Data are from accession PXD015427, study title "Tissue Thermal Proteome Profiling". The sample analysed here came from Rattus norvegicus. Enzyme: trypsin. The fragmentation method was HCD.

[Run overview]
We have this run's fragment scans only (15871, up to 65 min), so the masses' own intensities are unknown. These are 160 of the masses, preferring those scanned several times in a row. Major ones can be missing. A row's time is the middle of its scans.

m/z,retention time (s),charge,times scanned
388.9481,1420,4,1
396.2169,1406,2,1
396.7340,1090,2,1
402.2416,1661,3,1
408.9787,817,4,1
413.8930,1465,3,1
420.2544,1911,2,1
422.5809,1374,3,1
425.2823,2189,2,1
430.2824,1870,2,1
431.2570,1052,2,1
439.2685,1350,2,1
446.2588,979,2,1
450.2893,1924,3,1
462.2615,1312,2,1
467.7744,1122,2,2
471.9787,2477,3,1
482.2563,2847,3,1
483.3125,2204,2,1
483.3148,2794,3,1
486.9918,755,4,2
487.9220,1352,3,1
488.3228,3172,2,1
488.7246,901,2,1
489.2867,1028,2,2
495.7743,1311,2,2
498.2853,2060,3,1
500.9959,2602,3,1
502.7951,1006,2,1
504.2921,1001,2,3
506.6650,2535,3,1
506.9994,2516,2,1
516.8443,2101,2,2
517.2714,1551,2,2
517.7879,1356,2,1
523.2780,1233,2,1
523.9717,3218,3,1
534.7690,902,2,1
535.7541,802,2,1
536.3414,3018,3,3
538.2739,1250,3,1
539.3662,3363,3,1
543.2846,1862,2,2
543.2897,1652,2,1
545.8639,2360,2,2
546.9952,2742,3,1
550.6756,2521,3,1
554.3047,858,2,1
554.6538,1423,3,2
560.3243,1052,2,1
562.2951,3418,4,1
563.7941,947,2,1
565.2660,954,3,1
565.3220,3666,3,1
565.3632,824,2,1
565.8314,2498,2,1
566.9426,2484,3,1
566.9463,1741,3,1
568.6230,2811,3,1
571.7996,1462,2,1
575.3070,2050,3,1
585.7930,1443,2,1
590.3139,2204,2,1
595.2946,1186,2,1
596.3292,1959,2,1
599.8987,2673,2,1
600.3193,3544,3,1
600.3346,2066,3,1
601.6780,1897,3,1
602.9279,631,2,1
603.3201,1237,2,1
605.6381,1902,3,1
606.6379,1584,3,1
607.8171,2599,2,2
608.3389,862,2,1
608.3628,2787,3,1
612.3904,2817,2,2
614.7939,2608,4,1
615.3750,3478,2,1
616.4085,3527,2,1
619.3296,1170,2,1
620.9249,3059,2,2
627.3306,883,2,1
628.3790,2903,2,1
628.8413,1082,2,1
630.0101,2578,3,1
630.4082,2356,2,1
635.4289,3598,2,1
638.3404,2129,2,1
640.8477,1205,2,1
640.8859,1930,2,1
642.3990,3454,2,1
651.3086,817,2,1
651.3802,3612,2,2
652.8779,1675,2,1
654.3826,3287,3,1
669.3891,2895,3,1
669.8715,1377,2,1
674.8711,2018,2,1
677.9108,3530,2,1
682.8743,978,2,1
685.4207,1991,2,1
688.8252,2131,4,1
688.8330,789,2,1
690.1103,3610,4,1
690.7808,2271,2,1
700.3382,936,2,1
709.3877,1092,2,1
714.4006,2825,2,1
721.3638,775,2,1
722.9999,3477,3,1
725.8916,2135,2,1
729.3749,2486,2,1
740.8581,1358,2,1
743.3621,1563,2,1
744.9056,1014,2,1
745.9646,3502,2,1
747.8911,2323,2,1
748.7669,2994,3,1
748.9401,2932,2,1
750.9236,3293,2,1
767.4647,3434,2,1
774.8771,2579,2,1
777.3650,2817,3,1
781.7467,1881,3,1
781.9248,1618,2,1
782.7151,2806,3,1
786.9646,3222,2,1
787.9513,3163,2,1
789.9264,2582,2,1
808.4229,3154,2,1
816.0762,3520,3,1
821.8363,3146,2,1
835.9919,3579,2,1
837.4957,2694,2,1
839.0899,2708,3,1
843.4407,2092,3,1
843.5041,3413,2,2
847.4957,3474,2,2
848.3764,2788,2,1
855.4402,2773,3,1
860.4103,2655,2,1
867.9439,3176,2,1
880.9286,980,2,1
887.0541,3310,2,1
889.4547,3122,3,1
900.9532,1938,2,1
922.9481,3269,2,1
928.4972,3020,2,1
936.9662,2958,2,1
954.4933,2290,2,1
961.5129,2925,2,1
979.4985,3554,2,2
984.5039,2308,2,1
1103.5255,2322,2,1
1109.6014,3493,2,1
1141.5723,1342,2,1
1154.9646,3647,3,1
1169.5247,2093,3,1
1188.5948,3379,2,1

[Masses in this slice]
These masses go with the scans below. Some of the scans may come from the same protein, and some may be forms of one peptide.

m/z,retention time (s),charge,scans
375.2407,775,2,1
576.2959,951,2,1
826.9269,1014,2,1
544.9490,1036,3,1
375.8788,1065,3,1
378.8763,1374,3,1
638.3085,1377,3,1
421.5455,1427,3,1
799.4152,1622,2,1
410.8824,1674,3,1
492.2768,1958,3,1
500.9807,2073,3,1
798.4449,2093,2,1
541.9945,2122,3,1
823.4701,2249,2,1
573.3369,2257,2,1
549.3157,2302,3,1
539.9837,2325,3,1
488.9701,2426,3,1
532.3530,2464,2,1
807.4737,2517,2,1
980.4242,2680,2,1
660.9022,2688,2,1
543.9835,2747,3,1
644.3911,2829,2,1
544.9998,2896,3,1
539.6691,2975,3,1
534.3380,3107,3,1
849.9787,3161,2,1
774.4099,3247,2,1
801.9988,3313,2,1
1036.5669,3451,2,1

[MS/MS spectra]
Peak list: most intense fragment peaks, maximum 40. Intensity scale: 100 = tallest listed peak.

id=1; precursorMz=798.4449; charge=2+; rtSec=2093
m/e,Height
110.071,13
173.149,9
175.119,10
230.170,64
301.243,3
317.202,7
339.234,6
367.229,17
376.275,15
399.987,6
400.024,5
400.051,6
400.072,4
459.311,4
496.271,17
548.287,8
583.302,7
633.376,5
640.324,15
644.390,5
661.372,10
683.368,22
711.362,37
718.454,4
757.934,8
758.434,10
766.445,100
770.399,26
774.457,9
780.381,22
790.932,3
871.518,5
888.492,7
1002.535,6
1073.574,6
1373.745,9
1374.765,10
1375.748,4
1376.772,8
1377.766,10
Peak labels:
376.28	y1
317.20	b1
548.29	b4
661.37	b5
774.46	b6
888.49	b7
1002.54	b8
1073.57	b9
459.31	y2-CH4SO
644.39	y4-CH4SO
758.43	y5-CH4SO
871.52	y6-CH4SO
633.38	a5
766.45	parent-CH4SO++
230.17	whole tag
Sequence: [+229.1629]-SSGSLLNNAM[+15.9949]K[+229.1629] (confidence 0.90)
From: Alpha-1-inhibitor 3 (A1i3, P14046) (or a close relative)

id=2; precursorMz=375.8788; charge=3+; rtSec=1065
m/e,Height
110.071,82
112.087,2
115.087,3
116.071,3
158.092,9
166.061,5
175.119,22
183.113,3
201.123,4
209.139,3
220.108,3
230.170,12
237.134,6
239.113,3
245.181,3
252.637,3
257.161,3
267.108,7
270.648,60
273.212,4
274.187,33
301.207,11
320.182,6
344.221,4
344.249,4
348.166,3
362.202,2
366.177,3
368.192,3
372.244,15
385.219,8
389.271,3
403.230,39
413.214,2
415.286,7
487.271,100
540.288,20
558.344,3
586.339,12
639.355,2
Peak labels:
175.12	y1
274.19	y2
403.23	y3
540.29	y4
270.65	y4++
639.36	y5
320.18	y5++
413.21	y7++
301.21	b1
372.24	b2
487.27	b3
586.34	b4
362.20	b5++
158.09	y1-NH3
257.16	y2-NH3
385.22	y3-H2O
273.21	a1
344.25	a2
558.34	a4
209.14	int(VH-CO)
237.13	int(VH)
239.11	int(HE-CO)
267.11	int(HE)
348.17	int(VHE-H2O)
366.18	int(VHE)
110.07	imm. H
112.09	imm. R-NH3
230.17	whole tag
Sequence: [+229.1629]-AADVHEVR (confidence 0.99)
From: Pyruvate kinase PKM (Pkm, P11980)

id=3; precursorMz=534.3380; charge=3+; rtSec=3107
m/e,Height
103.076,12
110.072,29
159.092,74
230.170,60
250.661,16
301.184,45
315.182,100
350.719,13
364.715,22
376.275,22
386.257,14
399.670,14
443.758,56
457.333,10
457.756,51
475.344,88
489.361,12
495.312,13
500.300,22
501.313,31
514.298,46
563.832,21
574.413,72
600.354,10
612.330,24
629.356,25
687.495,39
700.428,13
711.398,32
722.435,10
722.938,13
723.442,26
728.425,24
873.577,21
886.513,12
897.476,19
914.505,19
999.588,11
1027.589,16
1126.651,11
Peak labels:
475.34	y2
574.41	y3
687.50	y4
873.58	y5
250.66	b2++
629.36	b3
315.18	b3++
728.43	b4
364.72	b4++
914.51	b5
457.76	b5++
1027.59	b6
514.30	b6++
1126.65	b7
563.83	b7++
457.33	y2-H2O
612.33	b3-NH3
711.40	b4-NH3
897.48	b5-NH3
700.43	a4
886.51	a5
999.59	a6
159.09	imm. W
230.17	whole tag
Sequence: [+229.1629]-RNEVWLVK[+229.1629]V (confidence 0.99)
From: Heme-binding protein 1 (Hebp1, A0A9K3Y6Z3)

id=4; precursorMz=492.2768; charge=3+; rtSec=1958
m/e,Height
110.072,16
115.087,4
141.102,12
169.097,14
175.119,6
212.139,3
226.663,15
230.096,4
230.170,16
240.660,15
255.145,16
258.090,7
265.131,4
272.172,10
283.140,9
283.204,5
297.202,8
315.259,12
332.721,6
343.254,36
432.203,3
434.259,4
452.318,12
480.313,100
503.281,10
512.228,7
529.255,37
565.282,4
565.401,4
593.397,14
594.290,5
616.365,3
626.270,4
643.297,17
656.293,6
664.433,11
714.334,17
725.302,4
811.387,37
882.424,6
Peak labels:
175.12	y1
272.17	y2
432.20	y3
529.26	y4
265.13	y4++
643.30	y5
714.33	y6
811.39	y7
882.42	y8
343.25	b1
480.31	b2
240.66	b2++
593.40	b3
297.20	b3++
664.43	b4
332.72	b4++
255.15	y2-NH3
512.23	y4-NH3
626.27	y5-NH3
315.26	a1
452.32	a2
565.40	a3
141.10	int(AP-CO)
169.10	int(AP)
230.10	int(PC[+57.0215]-CO)
258.09	int(PC[+57.0215])
283.14	int(PAN)
110.07	imm. H
230.17	whole tag
Sequence: [+229.1629]-IHIAPANPC[+57.0215]PR (confidence 0.99)
From: Rho-GAP domain-containing protein (Arhgap30, A6JFZ1)

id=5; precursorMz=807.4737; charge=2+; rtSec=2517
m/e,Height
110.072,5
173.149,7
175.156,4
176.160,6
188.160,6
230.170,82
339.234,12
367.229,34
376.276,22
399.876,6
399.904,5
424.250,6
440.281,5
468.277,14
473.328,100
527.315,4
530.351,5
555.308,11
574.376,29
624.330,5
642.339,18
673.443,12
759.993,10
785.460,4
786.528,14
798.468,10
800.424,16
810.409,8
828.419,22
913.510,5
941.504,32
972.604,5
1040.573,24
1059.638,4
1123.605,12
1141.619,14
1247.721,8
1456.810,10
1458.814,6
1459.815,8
Peak labels:
376.28	y1
473.33	y2
574.38	y3
673.44	y4
786.53	y5
972.60	y6
1059.64	y7
1247.72	y9
367.23	b1
468.28	b2
555.31	b3
642.34	b4
828.42	b5
941.50	b6
1040.57	b7
1141.62	b8
624.33	b4-H2O
810.41	b5-H2O
1123.61	b8-H2O
339.23	a1
440.28	a2
527.32	a3
800.42	a5
913.51	a6
798.47	parent-H2O++
110.07	imm. H
230.17	whole tag
Sequence: [+229.1629]-HTSSWLVTPK[+229.1629] (confidence 0.99)
From: Alpha-1-inhibitor 3 (A1i3, P14046) (or a close relative)

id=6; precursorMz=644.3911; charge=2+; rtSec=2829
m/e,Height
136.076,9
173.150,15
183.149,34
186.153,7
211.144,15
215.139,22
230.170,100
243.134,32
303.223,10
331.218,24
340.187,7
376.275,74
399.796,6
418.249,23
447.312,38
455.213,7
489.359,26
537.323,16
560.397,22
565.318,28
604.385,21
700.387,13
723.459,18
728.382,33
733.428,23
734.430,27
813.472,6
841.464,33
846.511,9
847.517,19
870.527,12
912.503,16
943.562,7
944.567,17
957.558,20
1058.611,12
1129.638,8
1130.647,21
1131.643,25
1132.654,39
Peak labels:
376.28	y1
447.31	y2
560.40	y3
723.46	y4
870.53	y5
957.56	y6
331.22	b1
418.25	b2
565.32	b3
728.38	b4
841.46	b5
912.50	b6
303.22	a1
537.32	a3
700.39	a4
813.47	a5
136.08	imm. Y
230.17	whole tag
Sequence: [+229.1629]-TSFYLAK[+229.1629] (confidence 0.99)
From: Gamma-glutamyl hydrolase (Ggh, Q62867)

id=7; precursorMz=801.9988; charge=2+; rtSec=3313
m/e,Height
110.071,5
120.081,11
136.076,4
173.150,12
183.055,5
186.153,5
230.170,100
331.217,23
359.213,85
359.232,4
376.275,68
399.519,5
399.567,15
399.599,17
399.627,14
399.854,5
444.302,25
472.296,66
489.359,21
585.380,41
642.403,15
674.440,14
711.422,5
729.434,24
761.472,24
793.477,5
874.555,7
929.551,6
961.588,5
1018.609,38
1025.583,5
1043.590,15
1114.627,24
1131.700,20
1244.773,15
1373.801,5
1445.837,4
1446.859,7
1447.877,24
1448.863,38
Peak labels:
376.28	y1
489.36	y2
674.44	y4
761.47	y5
874.56	y6
961.59	y7
1018.61	y8
1131.70	y9
1244.77	y10
359.21	b1
472.30	b2
585.38	b3
642.40	b4
729.43	b5
929.55	b7
1043.59	b8
1114.63	b9
711.42	b5-H2O
1025.58	b8-H2O
331.22	a1
444.30	a2
793.48	parent-NH3++
230.17	whole tag
Sequence: [+229.1629]-EIIGSLSNAIK[+229.1629] (confidence 0.99)
From: F-BAR domain only protein 2 (Fcho2, D3ZYR1)

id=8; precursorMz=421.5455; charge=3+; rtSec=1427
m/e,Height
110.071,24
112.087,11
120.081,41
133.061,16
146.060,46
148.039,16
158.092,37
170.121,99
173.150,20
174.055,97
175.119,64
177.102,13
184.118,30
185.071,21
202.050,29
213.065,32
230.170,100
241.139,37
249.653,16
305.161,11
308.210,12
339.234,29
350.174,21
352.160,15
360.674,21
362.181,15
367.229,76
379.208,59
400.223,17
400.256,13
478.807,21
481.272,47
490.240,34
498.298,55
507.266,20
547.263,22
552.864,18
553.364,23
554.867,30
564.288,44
Peak labels:
175.12	y1
379.21	y3
507.27	y4
564.29	y5
367.23	b1
184.12	b1++
481.27	b2
241.14	b2++
350.17	b3++
158.09	y1-NH3
305.16	y2-NH3
362.18	y3-NH3
490.24	y4-NH3
547.26	y5-NH3
339.23	a1
110.07	imm. H
112.09	imm. R-NH3
120.08	imm. F
230.17	whole tag
Sequence: [+229.1629]-HNW[+31.9898]GQGFR (confidence 0.90)
From: Derlin (Derl1, A0A9K3Y8E4)

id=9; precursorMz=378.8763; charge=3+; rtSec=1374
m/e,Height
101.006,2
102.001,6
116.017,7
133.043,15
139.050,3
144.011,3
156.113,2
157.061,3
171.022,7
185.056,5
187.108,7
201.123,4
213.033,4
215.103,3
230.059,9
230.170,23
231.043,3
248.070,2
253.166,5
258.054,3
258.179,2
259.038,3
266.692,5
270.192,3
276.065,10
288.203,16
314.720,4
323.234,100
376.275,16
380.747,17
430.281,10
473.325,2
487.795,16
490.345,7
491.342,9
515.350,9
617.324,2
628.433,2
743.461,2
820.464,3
Peak labels:
376.28	y1
266.69	y2++
323.23	y3++
380.75	y4++
430.28	y5++
487.80	y6++
276.07	b2
515.35	y2-NH3
258.18	y2-NH3++
628.43	y3-NH3
314.72	y3-NH3++
743.46	y4-NH3
258.05	b2-H2O
133.04	a1
248.07	a2
187.11	int(DV-CO)
215.10	int(DV)
270.19	int(IR)
230.17	whole tag
Sequence: C[+57.0215]DVDIRK[+229.1629] (confidence 0.99)
From: Actin, cytoplasmic 2 (Actg1, P63259) (or a close relative)

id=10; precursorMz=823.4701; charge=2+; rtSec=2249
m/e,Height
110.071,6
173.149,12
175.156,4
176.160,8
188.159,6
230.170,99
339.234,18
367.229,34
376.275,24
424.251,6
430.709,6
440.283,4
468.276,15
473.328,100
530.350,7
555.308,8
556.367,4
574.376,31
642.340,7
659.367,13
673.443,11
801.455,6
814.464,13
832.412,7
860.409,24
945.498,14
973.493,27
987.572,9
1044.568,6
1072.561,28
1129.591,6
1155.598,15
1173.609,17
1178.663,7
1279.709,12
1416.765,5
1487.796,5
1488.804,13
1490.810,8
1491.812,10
Against scan 5, the neutral mass is about 31.99 Da heavier. The peaks in common include scan 5's b1, b2, b3, b4, y1, y2, y3 and y4. Shifted by that mass: scan 5's b5 to 860.41, b6 to 973.49, b7 to 1072.56, b8 to 1173.61, y9 to 1279.71.
Peak labels:
376.28	y1
473.33	y2
574.38	y3
673.44	y4
1178.66	y8
1279.71	y9
367.23	b1
468.28	b2
555.31	b3
642.34	b4
860.41	b5
430.71	b5++
973.49	b6
1072.56	b7
1173.61	b8
556.37	y3-H2O
987.57	y6-NH3
1155.60	b8-H2O
339.23	a1
440.28	a2
832.41	a5
945.50	a6
1044.57	a7
814.46	parent-H2O++
110.07	imm. H
230.17	whole tag
Sequence: [+229.1629]-HTSSW[+31.9898]LVTPK[+229.1629] (confidence 0.90)
From: Alpha-1-inhibitor 3 (A1i3, P14046) (or a close relative)

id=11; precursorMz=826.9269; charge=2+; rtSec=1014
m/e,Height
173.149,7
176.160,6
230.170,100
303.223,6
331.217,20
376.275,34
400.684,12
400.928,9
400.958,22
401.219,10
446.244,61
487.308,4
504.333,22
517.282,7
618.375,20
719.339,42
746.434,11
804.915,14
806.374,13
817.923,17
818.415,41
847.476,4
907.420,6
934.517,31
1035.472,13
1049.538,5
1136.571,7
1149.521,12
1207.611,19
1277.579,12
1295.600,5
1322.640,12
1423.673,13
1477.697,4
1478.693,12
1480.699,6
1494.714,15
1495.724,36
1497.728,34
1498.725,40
Peak labels:
376.28	y1
504.33	y2
618.38	y3
746.43	y4
847.48	y5
934.52	y6
1049.54	y7
1136.57	y8
1207.61	y9
1322.64	y10
331.22	b1
446.24	b2
517.28	b3
719.34	b5
806.37	b6
907.42	b7
1035.47	b8
1149.52	b9
1277.58	b10
487.31	y2-NH3
303.22	a1
817.92	parent-H2O++
818.42	parent-NH3++
230.17	whole tag
Sequence: [+229.1629]-TDASDSTQNQK[+229.1629] (confidence 0.99)
From: Secreted frizzled-related protein 3 (Frzb, A6HMM9)

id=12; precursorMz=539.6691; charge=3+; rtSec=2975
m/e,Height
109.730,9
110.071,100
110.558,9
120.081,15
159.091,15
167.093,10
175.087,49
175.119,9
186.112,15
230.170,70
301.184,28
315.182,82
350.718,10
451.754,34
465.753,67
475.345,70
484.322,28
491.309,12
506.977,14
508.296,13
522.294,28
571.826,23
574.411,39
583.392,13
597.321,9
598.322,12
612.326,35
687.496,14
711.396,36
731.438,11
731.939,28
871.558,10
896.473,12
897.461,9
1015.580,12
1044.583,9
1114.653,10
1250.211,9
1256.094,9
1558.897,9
Compared with scan 3, this peptide measures about 15.99 Da heavier. The peaks in common include scan 3's b3++, y2, y3 and y4. Moved by the same mass, divided by the ion's charge: that scan's b5++ to 465.75, b6++ to 522.29, b7++ to 571.83.
Peak labels:
475.35	y2
574.41	y3
687.50	y4
315.18	b3++
465.75	b5++
522.29	b6++
571.83	b7++
612.33	b3-NH3
711.40	b4-NH3
159.09	imm. W
230.17	whole tag
Sequence: [+229.1629]-RNEVW[+15.9949]LVK[+229.1629]V (confidence 0.60)
From: Heme-binding protein 1 (Hebp1, A0A9K3Y6Z3), if the peptide is right

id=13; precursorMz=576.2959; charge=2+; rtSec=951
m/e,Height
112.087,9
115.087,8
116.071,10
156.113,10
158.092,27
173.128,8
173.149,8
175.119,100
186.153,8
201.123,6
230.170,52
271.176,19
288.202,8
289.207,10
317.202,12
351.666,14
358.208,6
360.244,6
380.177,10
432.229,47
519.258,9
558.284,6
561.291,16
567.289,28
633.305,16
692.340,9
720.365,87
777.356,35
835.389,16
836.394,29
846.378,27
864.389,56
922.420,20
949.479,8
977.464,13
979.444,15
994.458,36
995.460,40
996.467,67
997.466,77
Peak labels:
175.12	y1
288.20	y2
720.37	y8
835.39	y9
317.20	b1
432.23	b2
519.26	b3
633.31	b5
777.36	b7
864.39	b8
977.46	b9
158.09	y1-NH3
271.18	y2-NH3
358.21	y3-NH3
846.38	b8-H2O
289.21	a1
836.39	a8
949.48	a9
567.29	parent-H2O++
173.13	int(SL-CO)
201.12	int(SL)
112.09	imm. R-NH3
230.17	whole tag
Sequence: [+229.1629]-SDSGGSGSLR (confidence 0.99)
From: F-BAR domain only protein 2 (Fcho2, D3ZYR1)

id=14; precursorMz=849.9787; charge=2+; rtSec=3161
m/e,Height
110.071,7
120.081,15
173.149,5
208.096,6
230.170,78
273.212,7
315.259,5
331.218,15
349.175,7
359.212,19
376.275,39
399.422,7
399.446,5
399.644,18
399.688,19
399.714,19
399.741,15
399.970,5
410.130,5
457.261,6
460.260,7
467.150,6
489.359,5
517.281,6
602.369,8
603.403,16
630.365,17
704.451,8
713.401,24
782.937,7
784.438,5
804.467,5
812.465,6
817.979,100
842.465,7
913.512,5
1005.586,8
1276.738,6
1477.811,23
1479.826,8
Peak labels:
376.28	y1
489.36	y2
603.40	y3
704.45	y4
359.21	b1
460.26	b2
517.28	b3
630.37	b4
1005.59	y7-CH4SO
1276.74	y10-CH4SO
713.40	b5-CH4SO
784.44	b6-CH4SO
331.22	a1
602.37	a4
817.98	parent-CH4SO++
120.08	imm. F
230.17	whole tag
Sequence: [+229.1629]-ETGLM[+15.9949]AFTNLK[+229.1629] (confidence 0.99)
From: Alpha-1-inhibitor 3 (A1i3, P14046)

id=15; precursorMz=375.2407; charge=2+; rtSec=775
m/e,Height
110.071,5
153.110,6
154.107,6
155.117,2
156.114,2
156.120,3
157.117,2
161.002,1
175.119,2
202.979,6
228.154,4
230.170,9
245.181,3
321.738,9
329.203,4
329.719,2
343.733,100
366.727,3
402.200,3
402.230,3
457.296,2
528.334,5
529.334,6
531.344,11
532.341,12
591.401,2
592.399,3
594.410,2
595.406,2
Peak labels: no assignments
Sequence: unassigned

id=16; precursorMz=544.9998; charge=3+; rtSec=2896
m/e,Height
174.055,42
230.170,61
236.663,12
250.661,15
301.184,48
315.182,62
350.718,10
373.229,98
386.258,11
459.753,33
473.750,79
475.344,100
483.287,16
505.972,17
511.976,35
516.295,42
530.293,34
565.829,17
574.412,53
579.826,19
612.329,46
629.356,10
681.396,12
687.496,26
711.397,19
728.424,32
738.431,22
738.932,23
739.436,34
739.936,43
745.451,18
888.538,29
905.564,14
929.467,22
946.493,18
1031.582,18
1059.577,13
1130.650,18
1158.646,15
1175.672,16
Against scan 3, the neutral mass is about 31.99 Da heavier. The peaks in common include scan 3's b2++, b3, b3++, b4, y2, y3 and y4. Shifted by that mass, divided by the ion's charge: scan 3's b5 to 946.49, b5++ to 473.75, b6 to 1059.58, b6++ to 530.29, b7 to 1158.65.
Peak labels:
475.34	y2
574.41	y3
687.50	y4
905.56	y5
250.66	b2++
629.36	b3
315.18	b3++
728.42	b4
946.49	b5
473.75	b5++
1059.58	b6
530.29	b6++
1158.65	b7
579.83	b7++
888.54	y5-NH3
483.29	b2-NH3
612.33	b3-NH3
711.40	b4-NH3
929.47	b5-NH3
1031.58	a6
1130.65	a7
230.17	whole tag
Sequence: [+229.1629]-RNEVW[+31.9898]LVK[+229.1629]V (confidence 0.90)
From: Heme-binding protein 1 (Hebp1, A0A9K3Y6Z3)

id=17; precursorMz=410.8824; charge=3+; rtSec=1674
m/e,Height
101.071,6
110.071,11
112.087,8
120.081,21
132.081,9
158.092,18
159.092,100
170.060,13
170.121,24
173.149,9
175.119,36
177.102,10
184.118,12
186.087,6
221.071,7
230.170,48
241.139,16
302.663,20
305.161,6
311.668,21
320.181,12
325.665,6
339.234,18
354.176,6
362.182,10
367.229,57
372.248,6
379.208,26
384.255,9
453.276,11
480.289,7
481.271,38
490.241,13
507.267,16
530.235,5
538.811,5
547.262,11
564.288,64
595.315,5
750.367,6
Compared with scan 8, the neutral mass is about 31.99 Da lighter. The peaks in common include scan 8's b1, b1++, b2, b2++, y1, y3, y4 and y5.
Peak labels:
175.12	y1
379.21	y3
507.27	y4
564.29	y5
750.37	y6
367.23	b1
184.12	b1++
481.27	b2
241.14	b2++
158.09	y1-NH3
305.16	y2-NH3
362.18	y3-NH3
490.24	y4-NH3
547.26	y5-NH3
325.67	b3-NH3++
354.18	b4-NH3++
339.23	a1
453.28	a2
186.09	int(GQ)
101.07	imm. Q
110.07	imm. H
112.09	imm. R-NH3
120.08	imm. F
159.09	imm. W
230.17	whole tag
Sequence: [+229.1629]-HNWGQGFR (confidence 0.99)
From: Derlin (Derl1, A0A9K3Y8E4)

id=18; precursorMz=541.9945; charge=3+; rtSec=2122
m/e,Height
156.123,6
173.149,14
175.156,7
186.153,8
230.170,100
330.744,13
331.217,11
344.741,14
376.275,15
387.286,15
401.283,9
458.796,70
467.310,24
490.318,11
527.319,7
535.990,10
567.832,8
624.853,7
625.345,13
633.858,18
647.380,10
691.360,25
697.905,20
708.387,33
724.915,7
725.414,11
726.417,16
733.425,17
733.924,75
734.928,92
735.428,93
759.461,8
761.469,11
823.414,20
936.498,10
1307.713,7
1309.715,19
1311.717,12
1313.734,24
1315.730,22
Peak labels:
376.28	y1
490.32	y2
708.39	y3
823.41	y4
936.50	y5
647.38	y6++
331.22	b1
344.74	b2++
401.28	b3++
458.80	b4++
567.83	b5++
624.85	b6++
691.36	y3-NH3
535.99	parent-H2O+++
230.17	whole tag
Sequence: [+229.1629]-TK[+229.1629]IDW[+31.9898]NK[+229.1629] (confidence 0.90)
From: F-actin-capping protein subunit alpha-1 (Capza1, B2GUZ5) (or a close relative)

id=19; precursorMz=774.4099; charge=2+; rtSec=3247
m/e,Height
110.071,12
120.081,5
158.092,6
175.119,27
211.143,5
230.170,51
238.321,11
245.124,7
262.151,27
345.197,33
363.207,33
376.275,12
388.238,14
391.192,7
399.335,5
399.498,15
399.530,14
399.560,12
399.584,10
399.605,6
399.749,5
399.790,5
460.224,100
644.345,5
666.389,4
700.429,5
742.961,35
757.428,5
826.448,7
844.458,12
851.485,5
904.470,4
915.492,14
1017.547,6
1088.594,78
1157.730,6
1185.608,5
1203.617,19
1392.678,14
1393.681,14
Peak labels:
175.12	y1
262.15	y2
391.19	y3
904.47	y8
1017.55	y9
1088.59	y10
1203.62	y11
345.20	b1
460.22	b2
644.35	b4
757.43	b5
844.46	b6
915.49	b7
158.09	y1-NH3
245.12	y2-NH3
1185.61	y11-H2O
826.45	b6-H2O
230.17	whole tag
Sequence: [+229.1629]-DN[+0.9840]ALLSAIEESR (confidence 0.99)
From: Nuclear pore complex protein Nup93 (Nup93, Q66HC5)

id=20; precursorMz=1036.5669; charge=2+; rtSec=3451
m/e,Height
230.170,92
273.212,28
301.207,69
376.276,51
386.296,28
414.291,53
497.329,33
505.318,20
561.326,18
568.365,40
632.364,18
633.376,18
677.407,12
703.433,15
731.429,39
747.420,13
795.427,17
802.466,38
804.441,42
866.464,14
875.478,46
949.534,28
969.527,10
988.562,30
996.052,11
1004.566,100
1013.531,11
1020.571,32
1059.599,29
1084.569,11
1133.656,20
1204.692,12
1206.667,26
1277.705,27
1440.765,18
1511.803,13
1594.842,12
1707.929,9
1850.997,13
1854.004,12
Peak labels:
376.28	y1
505.32	y2
633.38	y3
747.42	y4
804.44	y5
875.48	y6
988.56	y7
1059.60	y8
1206.67	y9
1277.71	y10
1440.77	y11
1511.80	y12
301.21	b1
414.29	b2
561.33	b3
632.36	b4
795.43	b5
866.46	b6
1013.53	b7
1084.57	b8
1594.84	y13-CH4SO
1707.93	y14-CH4SO
497.33	b3-CH4SO
568.37	b4-CH4SO
731.43	b5-CH4SO
802.47	b6-CH4SO
949.53	b7-CH4SO
1020.57	b8-CH4SO
1133.66	b9-CH4SO
1204.69	b10-CH4SO
273.21	a1
386.30	a2
1004.57	parent-CH4SO++
230.17	whole tag
Sequence: [+229.1629]-ALM[+15.9949]AYAFALAGNQEK[+229.1629] (confidence 0.99)
From: Alpha-1-inhibitor 3 (A1i3, P14046)

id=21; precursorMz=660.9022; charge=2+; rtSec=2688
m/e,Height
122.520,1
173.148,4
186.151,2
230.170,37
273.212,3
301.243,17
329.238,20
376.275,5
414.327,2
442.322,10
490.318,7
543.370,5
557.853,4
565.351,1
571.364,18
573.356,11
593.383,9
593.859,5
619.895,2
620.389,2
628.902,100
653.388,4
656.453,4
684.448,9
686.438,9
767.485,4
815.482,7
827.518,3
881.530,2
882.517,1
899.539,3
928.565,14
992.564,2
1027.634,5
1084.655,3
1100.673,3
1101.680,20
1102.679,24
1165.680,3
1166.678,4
Peak labels:
376.28	y1
490.32	y2
992.56	y6
329.24	b1
442.32	b2
571.36	b3
684.45	b4
573.36	y3-CH4SO
686.44	y4-CH4SO
815.48	y5-CH4SO
928.57	y6-CH4SO
767.49	b5-CH4SO
881.53	b6-CH4SO
301.24	a1
414.33	a2
543.37	a3
656.45	a4
628.90	parent-CH4SO++
230.17	whole tag
Sequence: [+229.1629]-VLELM[+15.9949]NK[+229.1629] (confidence 0.99)
From: Nuclear pore complex protein Nup93 (Nup93, Q66HC5)

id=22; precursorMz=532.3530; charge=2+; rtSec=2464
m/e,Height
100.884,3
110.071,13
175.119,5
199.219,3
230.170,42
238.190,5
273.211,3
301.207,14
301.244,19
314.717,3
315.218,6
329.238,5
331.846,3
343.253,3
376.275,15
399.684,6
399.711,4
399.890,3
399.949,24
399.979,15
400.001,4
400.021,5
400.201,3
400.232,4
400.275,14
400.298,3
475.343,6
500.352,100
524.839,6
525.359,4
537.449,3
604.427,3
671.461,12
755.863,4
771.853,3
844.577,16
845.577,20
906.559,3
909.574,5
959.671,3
Peak labels: no assignments
Sequence: no peptide assigned

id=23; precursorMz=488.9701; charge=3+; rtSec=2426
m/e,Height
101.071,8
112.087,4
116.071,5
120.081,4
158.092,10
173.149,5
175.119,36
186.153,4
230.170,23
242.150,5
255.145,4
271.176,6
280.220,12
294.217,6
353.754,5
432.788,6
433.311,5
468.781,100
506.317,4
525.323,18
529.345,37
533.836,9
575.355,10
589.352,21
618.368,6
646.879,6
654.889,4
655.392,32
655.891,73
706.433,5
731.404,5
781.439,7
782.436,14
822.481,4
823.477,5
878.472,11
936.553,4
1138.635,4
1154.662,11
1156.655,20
Peak labels:
175.12	y1
529.35	y4
731.40	y6
878.47	y7
294.22	b1++
936.55	b4
468.78	b4++
525.32	b5++
589.35	b6++
158.09	y1-NH3
271.18	y2-NH3
242.15	int(IQ)
101.07	imm. Q
112.09	imm. R-NH3
120.08	imm. F
230.17	whole tag
Sequence: [+229.1629]-K[+229.1629]FSDIQIR (confidence 0.99)
From: C-1-tetrahydrofolate synthase, cytoplasmic (Mthfd1, P27653)

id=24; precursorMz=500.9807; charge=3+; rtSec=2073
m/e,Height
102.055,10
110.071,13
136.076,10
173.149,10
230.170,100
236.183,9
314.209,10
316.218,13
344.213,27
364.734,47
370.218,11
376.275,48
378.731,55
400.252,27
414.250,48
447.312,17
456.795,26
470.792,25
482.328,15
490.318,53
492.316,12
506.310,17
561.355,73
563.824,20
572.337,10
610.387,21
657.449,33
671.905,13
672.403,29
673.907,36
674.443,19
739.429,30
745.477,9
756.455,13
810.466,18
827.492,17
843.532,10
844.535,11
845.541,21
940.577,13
Peak labels:
376.28	y1
490.32	y2
561.36	y3
674.44	y4
745.48	y5
314.21	b3++
756.46	b4
378.73	b4++
827.49	b5
414.25	b5++
940.58	b6
470.79	b6++
506.31	b7++
482.33	b2-NH3
610.39	b3-NH3
739.43	b4-NH3
370.22	b4-NH3++
810.47	b5-NH3
102.06	imm. E
230.17	whole tag
Sequence: [+229.1629]-RLQEALANK[+229.1629] (confidence 0.99)
From: Golgin A3 (Golga3, D3ZLD5)

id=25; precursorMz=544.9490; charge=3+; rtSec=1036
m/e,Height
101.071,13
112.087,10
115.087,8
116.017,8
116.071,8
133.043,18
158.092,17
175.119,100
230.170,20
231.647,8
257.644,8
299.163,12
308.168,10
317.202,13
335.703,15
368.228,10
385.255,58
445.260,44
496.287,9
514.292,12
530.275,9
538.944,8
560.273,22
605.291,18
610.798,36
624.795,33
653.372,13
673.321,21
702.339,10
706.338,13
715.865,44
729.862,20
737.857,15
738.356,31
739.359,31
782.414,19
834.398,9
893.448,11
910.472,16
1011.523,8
Peak labels:
175.12	y1
385.26	y3
514.29	y4
335.70	y5++
317.20	b1
445.26	b2
605.29	b3
706.34	b4
834.40	b5
560.27	b7++
624.80	b8++
673.32	b9++
729.86	b10++
158.09	y1-NH3
368.23	y3-NH3
496.29	y4-H2O
653.37	y5-NH3
782.41	y6-NH3
910.47	y7-NH3
1011.52	y8-NH3
538.94	parent-H2O+++
101.07	imm. Q
112.09	imm. R-NH3
133.04	imm. C(cam)
230.17	whole tag
Sequence: [+229.1629]-SQC[+57.0215]TQEREPLR (confidence 0.99)
From: C-type lectin domain family 14 member A (Clec14a, F7FMP6)

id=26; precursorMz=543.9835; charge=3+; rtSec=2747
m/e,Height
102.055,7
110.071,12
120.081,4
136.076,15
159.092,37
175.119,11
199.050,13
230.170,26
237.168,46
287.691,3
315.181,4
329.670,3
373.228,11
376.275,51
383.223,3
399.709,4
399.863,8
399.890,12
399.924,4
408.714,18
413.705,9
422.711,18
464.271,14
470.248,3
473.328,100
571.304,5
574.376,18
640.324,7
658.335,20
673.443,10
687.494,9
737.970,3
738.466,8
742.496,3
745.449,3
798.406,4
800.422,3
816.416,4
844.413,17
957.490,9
Compared with scan 5, the neutral mass is about 16.00 Da heavier. Recurring here: scan 5's y1, y2, y3 and y4. Moved by the same mass: that scan's b1 to 383.22, b3 to 571.30, b4 to 658.34, b5 to 844.41, b6 to 957.49.
Peak labels:
376.28	y1
473.33	y2
237.17	y2++
574.38	y3
287.69	y3++
673.44	y4
383.22	b1
571.30	b3
658.34	b4
329.67	b4++
844.41	b5
422.71	b5++
957.49	b6
640.32	b4-H2O
413.71	b5-H2O++
470.25	b6-H2O++
816.42	a5
110.07	imm. H
159.09	imm. W
230.17	whole tag
Sequence: [+229.1629]-H[+15.9949]TSSWLVTPK[+229.1629] (confidence 0.90)
From: Alpha-1-inhibitor 3 (A1i3, P14046) (or a close relative)

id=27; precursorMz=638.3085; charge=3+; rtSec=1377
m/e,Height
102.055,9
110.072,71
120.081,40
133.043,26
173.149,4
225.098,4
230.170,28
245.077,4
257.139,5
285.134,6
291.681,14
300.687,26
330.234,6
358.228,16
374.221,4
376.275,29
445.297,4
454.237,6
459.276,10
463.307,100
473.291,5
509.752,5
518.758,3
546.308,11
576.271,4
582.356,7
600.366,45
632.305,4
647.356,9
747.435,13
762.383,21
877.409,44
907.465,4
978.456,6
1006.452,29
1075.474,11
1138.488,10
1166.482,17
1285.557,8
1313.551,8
Peak labels:
376.28	y1
463.31	y2
600.37	y3
300.69	y3++
747.44	y4
374.22	y4++
907.47	y5
454.24	y5++
518.76	y6++
576.27	y7++
358.23	b1
459.28	b2
546.31	b3
647.36	b4
762.38	b5
877.41	b6
1006.45	b7
1166.48	b8
1313.55	b9
445.30	y2-H2O
582.36	y3-H2O
291.68	y3-H2O++
509.75	y6-H2O++
330.23	a1
978.46	a7
1138.49	a8
1285.56	a9
632.31	parent-H2O+++
225.10	int(HS)
245.08	int(DE)
257.14	int(FH-CO)
285.13	int(FH)
102.06	imm. E
110.07	imm. H
120.08	imm. F
133.04	imm. C(cam)
230.17	whole tag
Sequence: [+229.1629]-QTSTDDEC[+57.0215]FHSK[+229.1629] (confidence 0.99)
From: Cytohesin-interacting protein (Cytip, Q5I0L6)

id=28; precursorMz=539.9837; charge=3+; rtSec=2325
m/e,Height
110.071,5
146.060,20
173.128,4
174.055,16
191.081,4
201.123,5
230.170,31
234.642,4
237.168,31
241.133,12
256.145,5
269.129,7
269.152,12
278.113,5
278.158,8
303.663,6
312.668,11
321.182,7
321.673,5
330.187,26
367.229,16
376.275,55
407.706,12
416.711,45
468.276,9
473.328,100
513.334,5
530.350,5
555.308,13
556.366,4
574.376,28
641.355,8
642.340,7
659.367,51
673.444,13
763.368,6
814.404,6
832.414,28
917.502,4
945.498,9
Against scan 5, this peptide measures about 4.00 Da heavier. Recurring here: scan 5's b1, b2, b3, b4, y1, y2, y3 and y4. Shifted by that mass: scan 5's b5 to 832.41, b6 to 945.50.
Peak labels:
376.28	y1
473.33	y2
237.17	y2++
574.38	y3
673.44	y4
367.23	b1
468.28	b2
234.64	b2++
555.31	b3
278.16	b3++
642.34	b4
321.67	b4++
832.41	b5
416.71	b5++
945.50	b6
556.37	y3-H2O
269.15	b3-H2O++
312.67	b4-H2O++
814.40	b5-H2O
407.71	b5-H2O++
917.50	a6
173.13	int(VT-CO)
201.12	int(VT)
278.11	int(SW[+3.9949])
110.07	imm. H
230.17	whole tag
Sequence: [+229.1629]-HTSSW[+3.9949]LVTPK[+229.1629] (confidence 0.90)
From: Alpha-1-inhibitor 3 (A1i3, P14046) (or a close relative)

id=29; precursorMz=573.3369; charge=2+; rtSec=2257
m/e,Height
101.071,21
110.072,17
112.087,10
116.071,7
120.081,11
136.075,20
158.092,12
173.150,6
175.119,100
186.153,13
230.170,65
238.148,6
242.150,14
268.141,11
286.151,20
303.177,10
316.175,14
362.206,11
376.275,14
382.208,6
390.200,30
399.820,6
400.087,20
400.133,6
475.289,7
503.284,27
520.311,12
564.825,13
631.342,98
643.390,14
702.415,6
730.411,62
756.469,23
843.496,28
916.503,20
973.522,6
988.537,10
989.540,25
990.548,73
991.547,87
Peak labels:
175.12	y1
303.18	y2
643.39	y5
756.47	y6
390.20	b1
503.28	b2
631.34	b3
730.41	b4
843.50	b5
158.09	y1-NH3
286.15	y2-NH3
362.21	a1
475.29	a2
702.42	a4
564.83	parent-NH3++
242.15	int(LQ)
101.07	imm. Q
112.09	imm. R-NH3
230.17	whole tag
Sequence: [+229.1629]-C[+57.0215]LQVLQR (confidence 0.99)
From: Thiamine pyrophosphokinase (Tpk1, A0A9K3Y7A3)

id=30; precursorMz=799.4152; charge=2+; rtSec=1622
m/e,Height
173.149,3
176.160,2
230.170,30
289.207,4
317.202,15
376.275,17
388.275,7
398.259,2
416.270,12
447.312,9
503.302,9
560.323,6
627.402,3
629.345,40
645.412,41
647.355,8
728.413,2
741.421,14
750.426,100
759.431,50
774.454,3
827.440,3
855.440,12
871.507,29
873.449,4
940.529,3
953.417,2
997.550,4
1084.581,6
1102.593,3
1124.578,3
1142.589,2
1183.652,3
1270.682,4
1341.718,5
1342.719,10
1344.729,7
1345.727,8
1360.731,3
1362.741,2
Peak labels: no assignments
Sequence: unknown

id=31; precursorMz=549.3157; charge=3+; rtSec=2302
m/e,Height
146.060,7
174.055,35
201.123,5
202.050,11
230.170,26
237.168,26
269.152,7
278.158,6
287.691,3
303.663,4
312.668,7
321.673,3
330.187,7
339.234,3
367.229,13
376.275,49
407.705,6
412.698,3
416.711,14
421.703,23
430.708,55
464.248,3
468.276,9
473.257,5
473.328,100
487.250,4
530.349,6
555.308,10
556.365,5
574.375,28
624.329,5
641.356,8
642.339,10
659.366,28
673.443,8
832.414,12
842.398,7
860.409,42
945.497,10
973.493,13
The same neutral mass as scan 10, at another charge. Recurring here: scan 10's b4, b5, b5++, b6, y1, y2, y3 and y4.
Peak labels:
376.28	y1
473.33	y2
237.17	y2++
574.38	y3
287.69	y3++
673.44	y4
367.23	b1
468.28	b2
555.31	b3
278.16	b3++
642.34	b4
321.67	b4++
860.41	b5
430.71	b5++
973.49	b6
487.25	b6++
556.37	y3-H2O
269.15	b3-H2O++
624.33	b4-H2O
312.67	b4-H2O++
842.40	b5-H2O
421.70	b5-H2O++
339.23	a1
832.41	a5
945.50	a6
201.12	int(VT)
230.17	whole tag
Sequence: [+229.1629]-HTSSW[+31.9898]LVTPK[+229.1629] (confidence 0.90)
From: Alpha-1-inhibitor 3 (A1i3, P14046) (or a close relative)

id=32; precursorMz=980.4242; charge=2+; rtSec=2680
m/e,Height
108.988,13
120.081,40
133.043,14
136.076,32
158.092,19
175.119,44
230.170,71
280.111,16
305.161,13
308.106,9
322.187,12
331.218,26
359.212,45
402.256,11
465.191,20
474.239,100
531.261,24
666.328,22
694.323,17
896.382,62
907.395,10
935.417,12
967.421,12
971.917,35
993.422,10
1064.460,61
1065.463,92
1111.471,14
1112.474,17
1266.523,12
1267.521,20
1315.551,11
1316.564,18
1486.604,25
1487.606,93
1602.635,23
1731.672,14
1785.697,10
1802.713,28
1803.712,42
Peak labels:
175.12	y1
322.19	y2
993.42	y8
1064.46	y9
1266.52	y11
1486.60	y13
359.21	b1
474.24	b2
531.26	b3
694.32	b4
896.38	b6
967.42	b7
1111.47	b9
1315.55	b11
158.09	y1-NH3
305.16	y2-NH3
465.19	y3-NH3
331.22	a1
666.33	a4
971.92	parent-NH3++
280.11	int(C[+57.0215]F-CO)
308.11	int(C[+57.0215]F)
120.08	imm. F
133.04	imm. C(cam)
136.08	imm. Y
230.17	whole tag
1112.47	b9 13C
Sequence: [+229.1629]-EDGYSDASGFGYC[+57.0215]FR (confidence 0.99)
From: Latent-transforming growth factor beta-binding protein 4 (rCG_53736, A6J9C1)

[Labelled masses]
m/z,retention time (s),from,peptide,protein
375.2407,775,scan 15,not assigned,-
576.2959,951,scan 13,[+229.1629]-SDSGGSGSLR,Fcho2
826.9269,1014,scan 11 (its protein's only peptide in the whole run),[+229.1629]-TDASDSTQNQK[+229.1629],Frzb (rests on one peptide)
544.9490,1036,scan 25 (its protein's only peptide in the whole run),[+229.1629]-SQC[+57.0215]TQEREPLR,Clec14a (rests on one peptide)
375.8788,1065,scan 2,[+229.1629]-AADVHEVR,Pkm
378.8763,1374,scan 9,C[+57.0215]DVDIRK[+229.1629],Actg1 (or a close relative)
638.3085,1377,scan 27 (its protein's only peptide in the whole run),[+229.1629]-QTSTDDEC[+57.0215]FHSK[+229.1629],Cytip (rests on one peptide)
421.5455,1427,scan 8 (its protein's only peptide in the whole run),[+229.1629]-HNW[+31.9898]GQGFR,Derl1 (rests on one peptide)
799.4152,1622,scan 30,not assigned,-
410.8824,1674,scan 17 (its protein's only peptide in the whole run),[+229.1629]-HNWGQGFR,Derl1 (rests on one peptide)
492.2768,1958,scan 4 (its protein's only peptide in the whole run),[+229.1629]-IHIAPANPC[+57.0215]PR,Arhgap30 (rests on one peptide)
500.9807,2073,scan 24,[+229.1629]-RLQEALANK[+229.1629],Golga3
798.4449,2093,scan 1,[+229.1629]-SSGSLLNNAM[+15.9949]K[+229.1629],A1i3 (or a close relative)
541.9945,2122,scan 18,[+229.1629]-TK[+229.1629]IDW[+31.9898]NK[+229.1629],Capza1 (or a close relative)
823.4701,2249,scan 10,[+229.1629]-HTSSW[+31.9898]LVTPK[+229.1629],A1i3 (or a close relative)
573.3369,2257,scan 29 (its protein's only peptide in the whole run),[+229.1629]-C[+57.0215]LQVLQR,Tpk1 (rests on one peptide)
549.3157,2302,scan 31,[+229.1629]-HTSSW[+31.9898]LVTPK[+229.1629],A1i3 (or a close relative)
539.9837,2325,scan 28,[+229.1629]-HTSSW[+3.9949]LVTPK[+229.1629],A1i3 (or a close relative)
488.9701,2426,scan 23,[+229.1629]-K[+229.1629]FSDIQIR,Mthfd1
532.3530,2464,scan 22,not assigned,-
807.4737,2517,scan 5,[+229.1629]-HTSSWLVTPK[+229.1629],A1i3 (or a close relative)
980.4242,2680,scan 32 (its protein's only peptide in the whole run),[+229.1629]-EDGYSDASGFGYC[+57.0215]FR,Latent-transforming growth factor beta-binding protein 4 (A6J9C1) (rests on one peptide)
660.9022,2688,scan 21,[+229.1629]-VLELM[+15.9949]NK[+229.1629],Nup93
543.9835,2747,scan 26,[+229.1629]-H[+15.9949]TSSWLVTPK[+229.1629],A1i3 (or a close relative)
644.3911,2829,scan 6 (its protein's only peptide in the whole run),[+229.1629]-TSFYLAK[+229.1629],Ggh (rests on one peptide)
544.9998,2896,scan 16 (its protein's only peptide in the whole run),[+229.1629]-RNEVW[+31.9898]LVK[+229.1629]V,Hebp1 (rests on one peptide)
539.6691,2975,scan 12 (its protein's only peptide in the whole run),[+229.1629]-RNEVW[+15.9949]LVK[+229.1629]V (uncertain),"Hebp1, if the peptide is right (rests on one peptide)"
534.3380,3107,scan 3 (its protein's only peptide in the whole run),[+229.1629]-RNEVWLVK[+229.1629]V,Hebp1 (rests on one peptide)
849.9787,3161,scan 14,[+229.1629]-ETGLM[+15.9949]AFTNLK[+229.1629],A1i3
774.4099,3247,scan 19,[+229.1629]-DN[+0.9840]ALLSAIEESR,Nup93
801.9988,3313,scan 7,[+229.1629]-EIIGSLSNAIK[+229.1629],Fcho2
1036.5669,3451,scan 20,[+229.1629]-ALM[+15.9949]AYAFALAGNQEK[+229.1629],A1i3

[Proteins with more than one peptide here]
- Scans 1, 5, 10, 14, 20, 26, 28 and 31: 4 peptides of Alpha-1-inhibitor 3 (A1i3, P14046). These scans cover residues 661-671, 857-866, 1085-1095 and 1151-1165 of its 1477 residues. 2 of the peptides could also come from a close relative.
- Scans 7 and 13: 2 peptides of F-BAR domain only protein 2 (Fcho2, D3ZYR1). These scans cover residues 215-225 and 744-753 of its 809 residues.
- Scans 19 and 21: 2 peptides of Nuclear pore complex protein Nup93 (Nup93, Q66HC5). These scans cover residues 107-118 and 638-644 of its 819 residues.